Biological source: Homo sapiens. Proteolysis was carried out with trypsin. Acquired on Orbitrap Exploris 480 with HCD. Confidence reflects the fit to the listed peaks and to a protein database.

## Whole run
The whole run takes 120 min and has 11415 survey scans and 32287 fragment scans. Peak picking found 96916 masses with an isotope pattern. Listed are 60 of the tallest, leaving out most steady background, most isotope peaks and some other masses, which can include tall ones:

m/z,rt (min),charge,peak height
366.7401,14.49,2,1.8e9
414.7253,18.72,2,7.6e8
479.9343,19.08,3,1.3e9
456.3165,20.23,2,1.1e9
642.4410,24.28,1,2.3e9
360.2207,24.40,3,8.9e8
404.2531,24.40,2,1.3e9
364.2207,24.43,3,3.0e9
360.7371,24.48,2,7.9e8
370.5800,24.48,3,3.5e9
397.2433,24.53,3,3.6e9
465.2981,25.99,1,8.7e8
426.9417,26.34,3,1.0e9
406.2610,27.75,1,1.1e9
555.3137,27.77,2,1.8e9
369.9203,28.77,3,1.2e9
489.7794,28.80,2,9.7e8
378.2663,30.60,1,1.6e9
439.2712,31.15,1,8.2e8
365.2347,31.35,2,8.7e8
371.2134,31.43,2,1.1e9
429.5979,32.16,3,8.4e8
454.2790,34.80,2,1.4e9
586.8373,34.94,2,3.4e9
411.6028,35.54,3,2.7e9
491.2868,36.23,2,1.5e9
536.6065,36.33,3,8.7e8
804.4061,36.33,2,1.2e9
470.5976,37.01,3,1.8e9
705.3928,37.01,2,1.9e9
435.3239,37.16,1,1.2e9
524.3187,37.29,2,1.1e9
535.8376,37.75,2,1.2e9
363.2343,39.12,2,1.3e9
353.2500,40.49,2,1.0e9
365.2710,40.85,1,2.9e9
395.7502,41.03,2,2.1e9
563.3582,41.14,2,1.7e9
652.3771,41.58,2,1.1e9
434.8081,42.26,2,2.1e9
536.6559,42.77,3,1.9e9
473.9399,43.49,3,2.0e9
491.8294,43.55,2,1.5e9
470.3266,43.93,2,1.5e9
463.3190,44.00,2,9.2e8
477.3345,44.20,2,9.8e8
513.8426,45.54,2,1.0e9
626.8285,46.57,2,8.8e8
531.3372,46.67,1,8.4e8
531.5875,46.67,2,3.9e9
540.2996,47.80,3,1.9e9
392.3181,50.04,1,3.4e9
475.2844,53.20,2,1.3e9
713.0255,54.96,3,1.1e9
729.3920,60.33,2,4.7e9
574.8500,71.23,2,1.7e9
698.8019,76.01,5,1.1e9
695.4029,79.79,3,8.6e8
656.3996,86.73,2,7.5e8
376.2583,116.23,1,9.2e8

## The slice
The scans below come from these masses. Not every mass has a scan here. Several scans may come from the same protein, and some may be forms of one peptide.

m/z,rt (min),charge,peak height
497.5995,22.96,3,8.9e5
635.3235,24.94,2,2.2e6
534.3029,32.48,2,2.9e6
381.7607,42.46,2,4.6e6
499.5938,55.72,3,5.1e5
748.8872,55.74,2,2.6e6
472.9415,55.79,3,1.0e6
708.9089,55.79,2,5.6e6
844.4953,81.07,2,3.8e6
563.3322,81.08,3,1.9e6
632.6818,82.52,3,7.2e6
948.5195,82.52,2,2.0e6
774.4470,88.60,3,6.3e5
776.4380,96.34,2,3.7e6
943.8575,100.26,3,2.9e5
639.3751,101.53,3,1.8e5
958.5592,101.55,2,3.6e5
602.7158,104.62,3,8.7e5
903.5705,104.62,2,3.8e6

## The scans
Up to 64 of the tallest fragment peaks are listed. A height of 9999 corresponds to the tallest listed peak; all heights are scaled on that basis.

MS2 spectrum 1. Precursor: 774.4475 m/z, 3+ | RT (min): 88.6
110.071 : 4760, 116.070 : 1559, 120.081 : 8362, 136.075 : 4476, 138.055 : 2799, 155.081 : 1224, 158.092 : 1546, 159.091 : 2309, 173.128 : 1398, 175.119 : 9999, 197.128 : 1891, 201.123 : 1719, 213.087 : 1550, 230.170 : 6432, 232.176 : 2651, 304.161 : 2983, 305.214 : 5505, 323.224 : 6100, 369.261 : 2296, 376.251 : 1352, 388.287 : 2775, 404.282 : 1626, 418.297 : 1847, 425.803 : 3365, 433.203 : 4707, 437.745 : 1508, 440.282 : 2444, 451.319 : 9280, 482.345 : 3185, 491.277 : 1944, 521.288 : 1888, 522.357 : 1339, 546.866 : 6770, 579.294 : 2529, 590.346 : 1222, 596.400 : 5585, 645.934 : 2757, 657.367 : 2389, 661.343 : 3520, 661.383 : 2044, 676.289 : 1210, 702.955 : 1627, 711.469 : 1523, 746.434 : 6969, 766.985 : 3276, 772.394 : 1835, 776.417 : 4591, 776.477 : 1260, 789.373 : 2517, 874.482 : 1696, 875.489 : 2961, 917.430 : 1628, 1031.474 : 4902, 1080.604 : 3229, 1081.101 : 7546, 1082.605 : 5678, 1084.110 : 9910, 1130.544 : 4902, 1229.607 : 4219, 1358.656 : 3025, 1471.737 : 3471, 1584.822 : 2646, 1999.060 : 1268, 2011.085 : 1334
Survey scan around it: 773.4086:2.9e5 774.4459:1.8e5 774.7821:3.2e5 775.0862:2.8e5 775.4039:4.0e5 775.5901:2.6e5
Annotated peaks: y1 +R (175.119) | y2 +E (304.161) | y3 +E (433.203) | y5 +QD (676.289) | y6 +I (789.373) | y7 +Q (917.430) | y8 +N (1031.474) | y9 +V (1130.544) | y10 +V (1229.607) | y11 +E (1358.656) | y12 +L (1471.737) | y13 +I (1584.822) | b1++ +[+304.2071]-K[+304.2071] (369.261) | b2++ +I (425.803) | b3++ +L (482.345) | b4++ +E (546.866) | b5++ +V (596.400) | b6++ +V (645.934) | b7++ +N (702.955) | b8++ +Q (766.985) | y1-NH3 (158.092) | whole tag (305.214)
Candidate: [+304.2071]-K[+304.2071]ILEVVNQIQDEER
ID confidence: 99%

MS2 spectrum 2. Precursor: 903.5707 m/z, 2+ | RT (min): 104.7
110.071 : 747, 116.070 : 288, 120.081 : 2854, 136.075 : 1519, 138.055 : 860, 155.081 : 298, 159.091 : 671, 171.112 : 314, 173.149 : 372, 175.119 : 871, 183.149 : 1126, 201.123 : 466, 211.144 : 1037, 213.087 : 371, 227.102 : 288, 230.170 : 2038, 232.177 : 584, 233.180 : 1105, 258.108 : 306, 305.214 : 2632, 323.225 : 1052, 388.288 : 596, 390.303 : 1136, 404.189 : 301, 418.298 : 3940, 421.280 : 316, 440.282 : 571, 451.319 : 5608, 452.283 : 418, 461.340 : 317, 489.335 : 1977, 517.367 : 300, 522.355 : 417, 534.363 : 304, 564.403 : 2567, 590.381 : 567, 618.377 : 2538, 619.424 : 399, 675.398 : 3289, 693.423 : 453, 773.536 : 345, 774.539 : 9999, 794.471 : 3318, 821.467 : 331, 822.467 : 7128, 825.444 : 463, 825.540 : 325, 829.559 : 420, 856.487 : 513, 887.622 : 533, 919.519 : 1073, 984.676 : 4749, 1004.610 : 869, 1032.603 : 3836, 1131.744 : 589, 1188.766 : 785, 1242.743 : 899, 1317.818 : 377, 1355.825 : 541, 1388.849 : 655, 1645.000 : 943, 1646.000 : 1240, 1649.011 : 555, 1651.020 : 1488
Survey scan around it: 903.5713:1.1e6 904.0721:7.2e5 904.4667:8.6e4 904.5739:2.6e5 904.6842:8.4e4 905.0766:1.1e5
Annotated peaks: y1 +K[+304.2071] (451.319) | y2 +L (564.403) | y4 +PL (774.539) | y5 +L (887.622) | y6 +P (984.676) | y7 +F (1131.744) | y8 +G (1188.766) | y9 +E (1317.818) | y10 +A (1388.849) | b1 +[+304.2071]-L (418.298) | b2 +A (489.335) | b3 +E (618.377) | b4 +G (675.398) | b5 +F (822.467) | b6 +P (919.519) | b7 +L (1032.603) | b9 +PL (1242.743) | b10 +L (1355.825) | a1 (390.303) | a2 (461.340) | a3 (590.381) | a5 (794.471) | a7 (1004.610) | int PL-CO (183.149) | int PL (211.144) | int AEG (258.108) | int PLPL (421.280) | int PLPLL (534.363) | Imm-F (120.081) | whole tag (305.214)
Candidate: [+304.2071]-LAEGFPLPLLK[+304.2071]
ID confidence: 99%

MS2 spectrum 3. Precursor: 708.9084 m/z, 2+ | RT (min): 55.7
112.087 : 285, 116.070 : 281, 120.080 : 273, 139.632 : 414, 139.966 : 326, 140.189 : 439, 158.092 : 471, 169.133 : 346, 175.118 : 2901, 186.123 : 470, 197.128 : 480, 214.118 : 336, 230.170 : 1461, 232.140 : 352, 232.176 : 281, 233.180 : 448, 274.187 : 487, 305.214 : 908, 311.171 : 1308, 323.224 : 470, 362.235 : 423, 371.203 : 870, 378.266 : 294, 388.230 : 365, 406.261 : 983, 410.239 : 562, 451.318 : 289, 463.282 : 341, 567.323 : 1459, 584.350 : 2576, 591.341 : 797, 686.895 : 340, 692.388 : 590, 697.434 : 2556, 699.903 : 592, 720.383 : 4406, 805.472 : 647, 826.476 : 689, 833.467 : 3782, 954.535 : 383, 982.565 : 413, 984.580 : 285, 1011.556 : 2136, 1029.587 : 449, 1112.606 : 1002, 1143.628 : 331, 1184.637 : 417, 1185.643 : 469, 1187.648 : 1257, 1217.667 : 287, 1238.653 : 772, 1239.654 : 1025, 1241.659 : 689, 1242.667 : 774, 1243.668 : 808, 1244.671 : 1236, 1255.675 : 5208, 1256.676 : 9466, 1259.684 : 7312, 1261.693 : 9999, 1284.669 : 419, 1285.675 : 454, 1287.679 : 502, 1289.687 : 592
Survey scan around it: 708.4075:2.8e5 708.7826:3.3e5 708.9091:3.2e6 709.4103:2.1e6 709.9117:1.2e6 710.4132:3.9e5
Annotated peaks: y1 +R (175.118) | y2 +V (274.187) | y3 +N (388.230) | y5 +PV (584.350) | y6 +I (697.434) | y7 +E (826.476) | y8 +Q (954.535) | y9 +G (1011.556) | b1 +[+304.2071]-T (406.261) | b2 +G (463.282) | b3 +Q (591.341) | b4 +E (720.383) | b5 +I (833.467) | b7 +PV (1029.587) | b8 +N (1143.628) | y1-NH3 (158.092) | y3-NH3 (371.203) | y5-NH3 (567.323) | a1 (378.266) | a4 (692.388) | a5 (805.472) | parent-H2O++ (699.903) | int PVN (311.171) | int PVNV (410.239) | Imm-R-NH3 (112.087) | whole tag (305.214)
Candidate: [+304.2071]-TGQEIPVNVR
ID confidence: 99%

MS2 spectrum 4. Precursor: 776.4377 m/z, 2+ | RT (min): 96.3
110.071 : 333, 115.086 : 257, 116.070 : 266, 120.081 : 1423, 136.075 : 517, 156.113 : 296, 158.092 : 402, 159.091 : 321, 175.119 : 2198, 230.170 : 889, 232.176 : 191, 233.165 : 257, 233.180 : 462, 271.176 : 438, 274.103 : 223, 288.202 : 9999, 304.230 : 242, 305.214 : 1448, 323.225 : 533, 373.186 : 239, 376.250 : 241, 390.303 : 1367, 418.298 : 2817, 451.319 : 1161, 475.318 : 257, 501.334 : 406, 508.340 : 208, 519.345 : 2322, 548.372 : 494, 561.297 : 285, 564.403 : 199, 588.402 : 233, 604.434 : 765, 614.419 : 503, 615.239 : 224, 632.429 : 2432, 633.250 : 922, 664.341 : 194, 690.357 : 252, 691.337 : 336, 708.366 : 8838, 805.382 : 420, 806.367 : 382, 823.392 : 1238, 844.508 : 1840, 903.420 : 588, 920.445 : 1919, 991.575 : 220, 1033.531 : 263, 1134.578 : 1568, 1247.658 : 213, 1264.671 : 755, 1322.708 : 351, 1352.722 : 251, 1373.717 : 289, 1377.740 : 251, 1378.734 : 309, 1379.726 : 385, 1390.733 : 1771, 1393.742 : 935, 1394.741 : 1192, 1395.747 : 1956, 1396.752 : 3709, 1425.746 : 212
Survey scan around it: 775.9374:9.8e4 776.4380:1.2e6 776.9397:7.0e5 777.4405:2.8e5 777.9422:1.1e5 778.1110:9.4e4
Annotated peaks: y1 +R (175.119) | y2 +L (288.202) | y5 +TGD (561.297) | y6 +F (708.366) | y7 +D (823.392) | y8 +P (920.445) | y9 +L (1033.531) | y10 +T (1134.578) | b1 +[+304.2071]-I (418.298) | b2 +T (519.345) | b3 +L (632.429) | b5 +PD (844.508) | b6 +F (991.575) | b9 +TGD (1264.671) | y1-NH3 (158.092) | y2-NH3 (271.176) | y6-H2O (690.357) | y6-NH3 (691.337) | y7-H2O (805.382) | y7-NH3 (806.367) | y8-NH3 (903.420) | b2-H2O (501.334) | b3-H2O (614.419) | a1 (390.303) | a3 (604.434) | int TGD (274.103) | int PDFTGD (633.250) | Imm-F (120.081) | whole tag (305.214)
Candidate: [+304.2071]-ITLPDFTGDLR
ID confidence: 99%

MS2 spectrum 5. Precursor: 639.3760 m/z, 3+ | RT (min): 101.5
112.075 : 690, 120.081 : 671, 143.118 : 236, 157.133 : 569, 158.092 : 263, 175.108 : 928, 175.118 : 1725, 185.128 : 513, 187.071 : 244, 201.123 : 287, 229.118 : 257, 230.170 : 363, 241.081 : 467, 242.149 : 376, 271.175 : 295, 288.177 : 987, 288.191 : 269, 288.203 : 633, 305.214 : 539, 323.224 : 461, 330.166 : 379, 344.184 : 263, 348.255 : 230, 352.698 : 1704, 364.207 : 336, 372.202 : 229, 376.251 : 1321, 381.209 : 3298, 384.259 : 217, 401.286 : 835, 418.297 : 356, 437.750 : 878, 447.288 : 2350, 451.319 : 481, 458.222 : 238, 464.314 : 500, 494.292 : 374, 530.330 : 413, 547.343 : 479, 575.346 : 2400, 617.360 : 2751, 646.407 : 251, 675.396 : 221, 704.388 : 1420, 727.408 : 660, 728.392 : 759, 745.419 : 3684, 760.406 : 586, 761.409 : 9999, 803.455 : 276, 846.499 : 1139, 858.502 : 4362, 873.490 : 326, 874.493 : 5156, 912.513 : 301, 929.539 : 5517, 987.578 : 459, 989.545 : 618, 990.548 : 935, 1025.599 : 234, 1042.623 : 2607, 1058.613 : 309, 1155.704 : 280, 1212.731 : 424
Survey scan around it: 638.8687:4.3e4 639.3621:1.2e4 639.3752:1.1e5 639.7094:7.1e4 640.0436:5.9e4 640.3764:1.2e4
Annotated peaks: y1 +R (175.118) | y2 +L (288.203) | y3 +L (401.286) | y4 +E (530.330) | y5 +S (617.360) | y6 +Q (745.419) | y7 +L (858.502) | y8 +A (929.539) | y9 +L (1042.623) | y10 +L (1155.704) | y11 +G (1212.731) | b1 +[+304.2071]-A (376.251) | b2 +A (447.288) | b3 +Q (575.346) | b4 +E (704.388) | b5 +G (761.409) | b6 +L (874.493) | b7 +L (987.578) | b8 +A (1058.613) | y1-NH3 (158.092) | y2-NH3 (271.175) | y3-NH3 (384.259) | y6-H2O (727.408) | y6-NH3 (728.392) | y6-H2O++ (364.207) | y8-NH3 (912.513) | y9-NH3 (1025.599) | a1 (348.255) | a6 (846.499) | int LA-CO (157.133) | int LA (185.128) | int EG (187.071) | int LQ (242.149) | int SEL (330.166) | int LQSE (458.222) | whole tag (305.214)
Candidate: [+304.2071]-AAQEGLLALQSELLR
ID confidence: 99%

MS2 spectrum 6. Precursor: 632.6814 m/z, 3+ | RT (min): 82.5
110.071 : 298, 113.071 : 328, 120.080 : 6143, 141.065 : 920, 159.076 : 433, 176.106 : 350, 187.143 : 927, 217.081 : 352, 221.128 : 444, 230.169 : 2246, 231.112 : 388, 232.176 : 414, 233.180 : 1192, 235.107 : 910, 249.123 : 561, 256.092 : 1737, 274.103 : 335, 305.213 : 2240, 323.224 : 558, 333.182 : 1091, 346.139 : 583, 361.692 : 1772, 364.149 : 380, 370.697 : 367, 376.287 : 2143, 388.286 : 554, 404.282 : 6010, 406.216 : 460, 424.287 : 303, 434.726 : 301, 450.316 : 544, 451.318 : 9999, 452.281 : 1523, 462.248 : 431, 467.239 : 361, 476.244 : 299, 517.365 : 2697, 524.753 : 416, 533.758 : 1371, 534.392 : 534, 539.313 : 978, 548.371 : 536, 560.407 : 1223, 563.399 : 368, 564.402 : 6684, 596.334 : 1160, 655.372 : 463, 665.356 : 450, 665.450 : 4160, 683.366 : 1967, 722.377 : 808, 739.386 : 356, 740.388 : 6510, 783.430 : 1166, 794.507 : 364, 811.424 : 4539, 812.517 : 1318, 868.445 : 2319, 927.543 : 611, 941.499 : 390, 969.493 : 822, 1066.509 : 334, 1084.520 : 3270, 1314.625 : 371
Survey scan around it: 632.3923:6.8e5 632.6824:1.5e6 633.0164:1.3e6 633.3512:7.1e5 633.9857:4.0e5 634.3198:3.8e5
Annotated peaks: y1 +K[+304.2071] (451.318) | y2 +L (564.402) | y3 +T (665.450) | y4 +F (812.517) | y5 +D (927.543) | b1 +[+304.2071]-F (452.281) | b2 +S (539.313) | b3 +G (596.334) | b4 +S (683.366) | b5 +G (740.388) | b6 +A (811.424) | b7 +G (868.445) | b8 +T (969.493) | b9 +D (1084.520) | y4-H2O (794.507) | b4-H2O (665.356) | b5-H2O (722.377) | b9-H2O (1066.509) | b11-H2O (1314.625) | a1 (424.287) | a4 (655.372) | a6 (783.430) | a8 (941.499) | int GT-H2O (141.065) | int GT (159.076) | int TD (217.081) | int FT-CO (221.128) | int FT-H2O (231.112) | int FT (249.123) | int GTD-H2O (256.092) | int GTD (274.103) | int TDF-H2O (346.139) | int TDF (364.149) | Imm-F (120.080) | whole tag (305.213)
Candidate: [+304.2071]-FSGSGAGTDFTLK[+304.2071]
ID confidence: 99%

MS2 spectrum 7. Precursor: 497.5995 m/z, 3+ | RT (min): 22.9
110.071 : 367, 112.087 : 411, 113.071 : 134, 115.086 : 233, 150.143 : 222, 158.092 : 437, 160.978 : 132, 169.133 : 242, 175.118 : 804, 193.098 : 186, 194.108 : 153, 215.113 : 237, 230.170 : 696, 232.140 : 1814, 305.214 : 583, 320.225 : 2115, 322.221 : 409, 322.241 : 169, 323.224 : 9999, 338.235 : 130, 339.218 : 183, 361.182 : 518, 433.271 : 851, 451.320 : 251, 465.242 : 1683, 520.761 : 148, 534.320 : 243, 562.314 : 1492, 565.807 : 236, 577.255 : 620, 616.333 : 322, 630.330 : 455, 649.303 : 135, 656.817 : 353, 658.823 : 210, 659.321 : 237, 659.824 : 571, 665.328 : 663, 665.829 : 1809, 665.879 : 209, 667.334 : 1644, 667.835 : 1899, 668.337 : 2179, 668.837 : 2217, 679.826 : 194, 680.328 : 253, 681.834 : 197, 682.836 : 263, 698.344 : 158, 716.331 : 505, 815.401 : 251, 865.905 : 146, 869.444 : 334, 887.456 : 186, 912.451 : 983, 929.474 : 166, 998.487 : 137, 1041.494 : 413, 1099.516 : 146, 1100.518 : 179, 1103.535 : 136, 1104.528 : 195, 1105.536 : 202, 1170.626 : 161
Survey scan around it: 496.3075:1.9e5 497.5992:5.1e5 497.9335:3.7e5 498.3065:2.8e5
Annotated peaks: y1 +R (175.118) | y2 +G (232.140) | y3 +E (361.182) | y5 +SE (577.255) | y8 +PVR (929.474) | y8++ (465.242) | b1 +[+304.2071]-Q (433.271) | b2 +E (562.314) | b7++ (565.807) | b8++ +E (630.330) | y1-NH3 (158.092) | y2-NH3 (215.113) | y6-NH3 (716.331) | y7-NH3 (815.401) | y8-NH3 (912.451) | y9-NH3 (1041.494) | y9-H2O++ (520.761) | a2 (534.320) | int PVRSEE (698.344) | Imm-R-NH3 (112.087) | whole tag (305.214)
Candidate: [+304.2071]-QEPVRSEEGR
ID confidence: 99%

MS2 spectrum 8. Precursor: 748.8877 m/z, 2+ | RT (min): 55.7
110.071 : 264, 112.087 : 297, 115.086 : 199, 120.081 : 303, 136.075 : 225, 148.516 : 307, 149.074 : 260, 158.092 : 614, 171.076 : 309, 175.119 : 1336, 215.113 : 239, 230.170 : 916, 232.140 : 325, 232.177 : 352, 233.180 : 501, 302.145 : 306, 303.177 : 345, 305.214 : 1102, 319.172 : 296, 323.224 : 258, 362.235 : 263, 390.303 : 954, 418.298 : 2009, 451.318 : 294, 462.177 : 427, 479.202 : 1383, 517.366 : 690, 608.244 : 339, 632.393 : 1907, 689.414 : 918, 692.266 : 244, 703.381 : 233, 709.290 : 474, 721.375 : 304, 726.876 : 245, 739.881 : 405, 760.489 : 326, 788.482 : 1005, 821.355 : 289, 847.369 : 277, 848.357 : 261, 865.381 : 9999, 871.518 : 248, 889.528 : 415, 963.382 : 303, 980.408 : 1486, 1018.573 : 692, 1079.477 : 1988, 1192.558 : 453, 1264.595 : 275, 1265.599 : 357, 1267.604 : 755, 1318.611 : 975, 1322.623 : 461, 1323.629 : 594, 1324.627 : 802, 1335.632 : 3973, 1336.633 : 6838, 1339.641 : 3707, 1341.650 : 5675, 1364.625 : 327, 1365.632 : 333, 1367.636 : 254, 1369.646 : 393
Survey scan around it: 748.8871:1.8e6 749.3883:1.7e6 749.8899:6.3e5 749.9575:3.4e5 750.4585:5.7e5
Annotated peaks: y1 +R (175.119) | y2 +G (232.140) | y3 +S (319.172) | y4 +C[+57.0215] (479.202) | y5 +E (608.244) | y6 +T (709.290) | y8 +GV (865.381) | y9 +D (980.408) | y10 +V (1079.477) | b1 +[+304.2071]-L (418.298) | b2 +V (517.366) | b3 +D (632.393) | b4 +G (689.414) | b5 +V (788.482) | b6 +T (889.528) | b7 +E (1018.573) | y1-NH3 (158.092) | y2-NH3 (215.113) | y3-NH3 (302.145) | y4-NH3 (462.177) | y6-NH3 (692.266) | y8-H2O (847.369) | y8-NH3 (848.357) | y9-NH3 (963.382) | b6-H2O (871.518) | a1 (390.303) | a5 (760.489) | parent-H2O++ (739.881) | Imm-R-NH3 (112.087) | whole tag (305.214)
Candidate: [+304.2071]-LVDGVTEC[+57.0215]SGR
ID confidence: 99%

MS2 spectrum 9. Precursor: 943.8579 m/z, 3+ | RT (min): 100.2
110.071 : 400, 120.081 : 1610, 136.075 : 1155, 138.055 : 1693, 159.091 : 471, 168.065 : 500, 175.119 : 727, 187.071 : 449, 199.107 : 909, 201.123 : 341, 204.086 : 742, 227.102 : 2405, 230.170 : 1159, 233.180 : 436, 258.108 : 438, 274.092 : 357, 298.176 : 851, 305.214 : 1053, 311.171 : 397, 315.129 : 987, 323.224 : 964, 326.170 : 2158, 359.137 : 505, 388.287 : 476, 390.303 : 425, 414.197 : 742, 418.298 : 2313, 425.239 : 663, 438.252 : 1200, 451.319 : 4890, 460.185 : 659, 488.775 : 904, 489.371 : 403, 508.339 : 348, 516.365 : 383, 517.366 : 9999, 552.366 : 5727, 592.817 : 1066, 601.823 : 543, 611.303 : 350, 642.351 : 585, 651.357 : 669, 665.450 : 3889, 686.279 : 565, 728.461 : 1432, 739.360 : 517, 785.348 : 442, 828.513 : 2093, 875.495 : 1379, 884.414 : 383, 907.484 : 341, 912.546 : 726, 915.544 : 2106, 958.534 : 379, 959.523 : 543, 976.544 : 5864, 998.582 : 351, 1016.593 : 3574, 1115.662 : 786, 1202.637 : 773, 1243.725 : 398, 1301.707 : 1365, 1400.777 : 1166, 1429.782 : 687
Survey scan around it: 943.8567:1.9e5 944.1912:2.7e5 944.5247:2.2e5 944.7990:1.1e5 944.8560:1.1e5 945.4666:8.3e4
Annotated peaks: y1 +K[+304.2071] (451.319) | y2 +T (552.366) | y3 +L (665.450) | y4 +Y (828.513) | y5 +S (915.544) | y6 +T (1016.593) | y7 +V (1115.662) | y8 +Q (1243.725) | y10 +GE (1429.782) | b1 +[+304.2071]-L (418.298) | b2 +V (517.366) | b4 +PN (728.461) | b5 +M[+15.9949] (875.495) | b6 +T (976.544) | b8 +PE (1202.637) | b9 +V (1301.707) | b10 +V (1400.777) | y6-H2O (998.582) | b6-CH4SO (912.546) | b6-H2O (958.534) | b6-NH3 (959.523) | a1 (390.303) | a2 (489.371) | int GE (187.071) | int TP (199.107) | int VT (201.123) | int PE (227.102) | int EQ (258.108) | int VPN (311.171) | int GEQ (315.129) | int PEV (326.170) | int PNM[+15.9949] (359.137) | int VGEQ (414.197) | int PEVV (425.239) | int PNM[+15.9949]T (460.185) | int PEVVGE (611.303) | int PNM[+15.9949]TPE (686.279) | Imm-Y (136.075) | whole tag (305.214)
Candidate: [+304.2071]-LVPNM[+15.9949]TPEVVGEQVTSYLTK[+304.2071]
ID confidence: 99%

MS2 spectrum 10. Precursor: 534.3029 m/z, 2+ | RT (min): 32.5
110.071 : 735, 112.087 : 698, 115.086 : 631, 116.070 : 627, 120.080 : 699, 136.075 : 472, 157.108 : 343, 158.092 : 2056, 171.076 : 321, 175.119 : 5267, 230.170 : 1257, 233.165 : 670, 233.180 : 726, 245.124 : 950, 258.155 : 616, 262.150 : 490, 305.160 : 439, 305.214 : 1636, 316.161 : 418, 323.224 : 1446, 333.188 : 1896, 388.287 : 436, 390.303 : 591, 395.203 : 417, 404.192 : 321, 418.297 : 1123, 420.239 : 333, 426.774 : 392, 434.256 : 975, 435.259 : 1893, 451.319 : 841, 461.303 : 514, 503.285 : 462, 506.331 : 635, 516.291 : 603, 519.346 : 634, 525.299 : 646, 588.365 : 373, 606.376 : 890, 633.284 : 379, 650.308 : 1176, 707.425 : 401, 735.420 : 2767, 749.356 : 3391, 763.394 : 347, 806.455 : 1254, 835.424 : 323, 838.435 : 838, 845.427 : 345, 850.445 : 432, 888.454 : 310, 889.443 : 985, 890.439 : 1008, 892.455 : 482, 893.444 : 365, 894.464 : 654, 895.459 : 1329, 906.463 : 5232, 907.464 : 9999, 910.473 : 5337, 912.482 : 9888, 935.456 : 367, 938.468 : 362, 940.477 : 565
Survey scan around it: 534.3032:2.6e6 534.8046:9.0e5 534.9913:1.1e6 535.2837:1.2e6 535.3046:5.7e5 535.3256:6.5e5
Annotated peaks: y1 +R (175.119) | y2 +S (262.150) | y3 +A (333.188) | y6 +TSE (650.308) | b1 +[+304.2071]-L (418.297) | b2 +T (519.346) | b3 +S (606.376) | b4 +E (735.420) | b5 +A (806.455) | y1-H2O (157.108) | y1-NH3 (158.092) | y2-NH3 (245.124) | y3-NH3 (316.161) | y6-NH3 (633.284) | b3-H2O (588.365) | a1 (390.303) | a4 (707.425) | parent-H2O++ (525.299) | Imm-R-NH3 (112.087) | whole tag (305.214)
Candidate: [+304.2071]-LTSEASR
ID confidence: 99%

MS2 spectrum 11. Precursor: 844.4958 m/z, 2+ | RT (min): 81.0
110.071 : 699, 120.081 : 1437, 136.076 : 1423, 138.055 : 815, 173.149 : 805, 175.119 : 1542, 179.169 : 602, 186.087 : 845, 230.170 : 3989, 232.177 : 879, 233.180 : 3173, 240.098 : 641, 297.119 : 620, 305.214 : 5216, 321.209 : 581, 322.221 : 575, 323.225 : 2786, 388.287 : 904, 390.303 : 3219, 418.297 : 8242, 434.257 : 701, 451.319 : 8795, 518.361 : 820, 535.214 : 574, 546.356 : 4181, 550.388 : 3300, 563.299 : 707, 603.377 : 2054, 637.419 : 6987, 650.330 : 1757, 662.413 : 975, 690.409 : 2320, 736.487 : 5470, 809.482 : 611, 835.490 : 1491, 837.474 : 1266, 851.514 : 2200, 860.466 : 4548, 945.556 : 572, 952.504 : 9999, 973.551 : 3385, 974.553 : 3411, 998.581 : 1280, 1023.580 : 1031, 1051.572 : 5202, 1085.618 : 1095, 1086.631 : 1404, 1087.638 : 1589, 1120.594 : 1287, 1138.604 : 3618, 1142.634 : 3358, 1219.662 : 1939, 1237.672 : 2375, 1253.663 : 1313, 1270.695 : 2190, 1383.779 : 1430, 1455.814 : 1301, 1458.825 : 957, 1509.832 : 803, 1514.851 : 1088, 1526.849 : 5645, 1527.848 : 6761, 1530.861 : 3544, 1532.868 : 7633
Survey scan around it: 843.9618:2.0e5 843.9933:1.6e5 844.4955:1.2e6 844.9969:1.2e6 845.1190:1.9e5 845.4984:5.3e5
Annotated peaks: y1 +K[+304.2071] (451.319) | y2 +V (550.388) | y3 +S (637.419) | y4 +V (736.487) | y5 +D (851.514) | y6 +F (998.581) | y7 +S (1085.618) | y8 +G (1142.634) | y9 +Q (1270.695) | b1 +[+304.2071]-L (418.297) | b2 +Q (546.356) | b3 +G (603.377) | b4 +S (690.409) | b5 +F (837.474) | b6 +D (952.504) | b7 +V (1051.572) | b8 +S (1138.604) | b9 +V (1237.672) | y9-NH3 (1253.663) | b8-H2O (1120.594) | b9-H2O (1219.662) | a1 (390.303) | a2 (518.361) | a4 (662.413) | a5 (809.482) | a7 (1023.580) | parent-H2O++ (835.490) | int QG (186.087) | Imm-F (120.081) | whole tag (305.214) | y7 M+1 (1086.631) | y7 M+2 (1087.638)
Candidate: [+304.2071]-LQGSFDVSVK[+304.2071]
ID confidence: 99%

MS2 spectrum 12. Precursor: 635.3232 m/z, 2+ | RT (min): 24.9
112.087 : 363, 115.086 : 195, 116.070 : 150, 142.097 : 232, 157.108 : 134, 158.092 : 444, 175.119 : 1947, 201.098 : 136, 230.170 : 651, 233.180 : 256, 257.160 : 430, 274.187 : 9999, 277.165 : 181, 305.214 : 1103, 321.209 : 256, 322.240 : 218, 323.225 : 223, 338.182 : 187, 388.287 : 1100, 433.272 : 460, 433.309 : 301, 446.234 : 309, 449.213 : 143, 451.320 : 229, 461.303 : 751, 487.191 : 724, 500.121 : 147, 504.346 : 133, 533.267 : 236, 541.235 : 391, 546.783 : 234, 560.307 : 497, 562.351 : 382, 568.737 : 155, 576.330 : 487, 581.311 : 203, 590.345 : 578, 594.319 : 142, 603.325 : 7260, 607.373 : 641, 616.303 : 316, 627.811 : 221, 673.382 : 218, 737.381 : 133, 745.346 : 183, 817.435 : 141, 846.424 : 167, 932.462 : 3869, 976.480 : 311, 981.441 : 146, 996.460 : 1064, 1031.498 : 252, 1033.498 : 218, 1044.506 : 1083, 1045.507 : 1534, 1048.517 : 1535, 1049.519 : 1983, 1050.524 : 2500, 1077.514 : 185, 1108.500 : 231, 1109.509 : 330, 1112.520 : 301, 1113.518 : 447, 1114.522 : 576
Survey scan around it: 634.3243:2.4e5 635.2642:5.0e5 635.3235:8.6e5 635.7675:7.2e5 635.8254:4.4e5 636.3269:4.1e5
Annotated peaks: nothing assigned
Candidate: no peptide assigned

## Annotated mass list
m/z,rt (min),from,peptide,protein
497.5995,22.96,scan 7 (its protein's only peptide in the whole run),[+304.2071]-QEPVRSEEGR,RHOC (rests on one peptide)
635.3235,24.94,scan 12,not assigned,-
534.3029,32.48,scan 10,[+304.2071]-LTSEASR,CD163
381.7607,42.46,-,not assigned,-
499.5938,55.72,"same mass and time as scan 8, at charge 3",[+304.2071]-LVDGVTEC[+57.0215]SGR,CD163
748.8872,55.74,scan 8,[+304.2071]-LVDGVTEC[+57.0215]SGR,CD163
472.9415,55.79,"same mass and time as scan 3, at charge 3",[+304.2071]-TGQEIPVNVR,CNDP2
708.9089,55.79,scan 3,[+304.2071]-TGQEIPVNVR,CNDP2
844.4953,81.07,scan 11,[+304.2071]-LQGSFDVSVK[+304.2071],LBP
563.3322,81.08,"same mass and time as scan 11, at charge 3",[+304.2071]-LQGSFDVSVK[+304.2071],LBP
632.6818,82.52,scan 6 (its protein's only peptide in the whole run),[+304.2071]-FSGSGAGTDFTLK[+304.2071],IGKV2D-24 (or a close relative) (rests on one peptide)
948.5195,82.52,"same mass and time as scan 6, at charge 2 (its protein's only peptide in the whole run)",[+304.2071]-FSGSGAGTDFTLK[+304.2071],IGKV2D-24 (or a close relative) (rests on one peptide)
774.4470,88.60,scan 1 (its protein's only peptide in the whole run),[+304.2071]-K[+304.2071]ILEVVNQIQDEER,ENDOD1 (rests on one peptide)
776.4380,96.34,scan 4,[+304.2071]-ITLPDFTGDLR,LBP
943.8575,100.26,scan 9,[+304.2071]-LVPNM[+15.9949]TPEVVGEQVTSYLTK[+304.2071],CNDP2
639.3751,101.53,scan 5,[+304.2071]-AAQEGLLALQSELLR,LBP
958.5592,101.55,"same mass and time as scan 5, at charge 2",[+304.2071]-AAQEGLLALQSELLR,LBP
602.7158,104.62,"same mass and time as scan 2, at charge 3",[+304.2071]-LAEGFPLPLLK[+304.2071],LBP
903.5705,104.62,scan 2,[+304.2071]-LAEGFPLPLLK[+304.2071],LBP

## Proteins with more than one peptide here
- Scans 2, 4, 5 and 11: 4 peptides of Lipopolysaccharide-binding protein (LBP, P18428). These scans cover residues 42-67, 125-134 and 444-454 of its 481 residues.
- Scans 3 and 9: 2 peptides of Cytosolic non-specific dipeptidase (CNDP2, Q96KP4). These scans cover residues 150-159 and 344-363 of its 475 residues.
- Scans 8 and 10: 2 peptides of Scavenger receptor cysteine-rich type 1 protein M130 (CD163, Q86VB7). These scans cover residues 268-278 and 826-832 of its 1156 residues.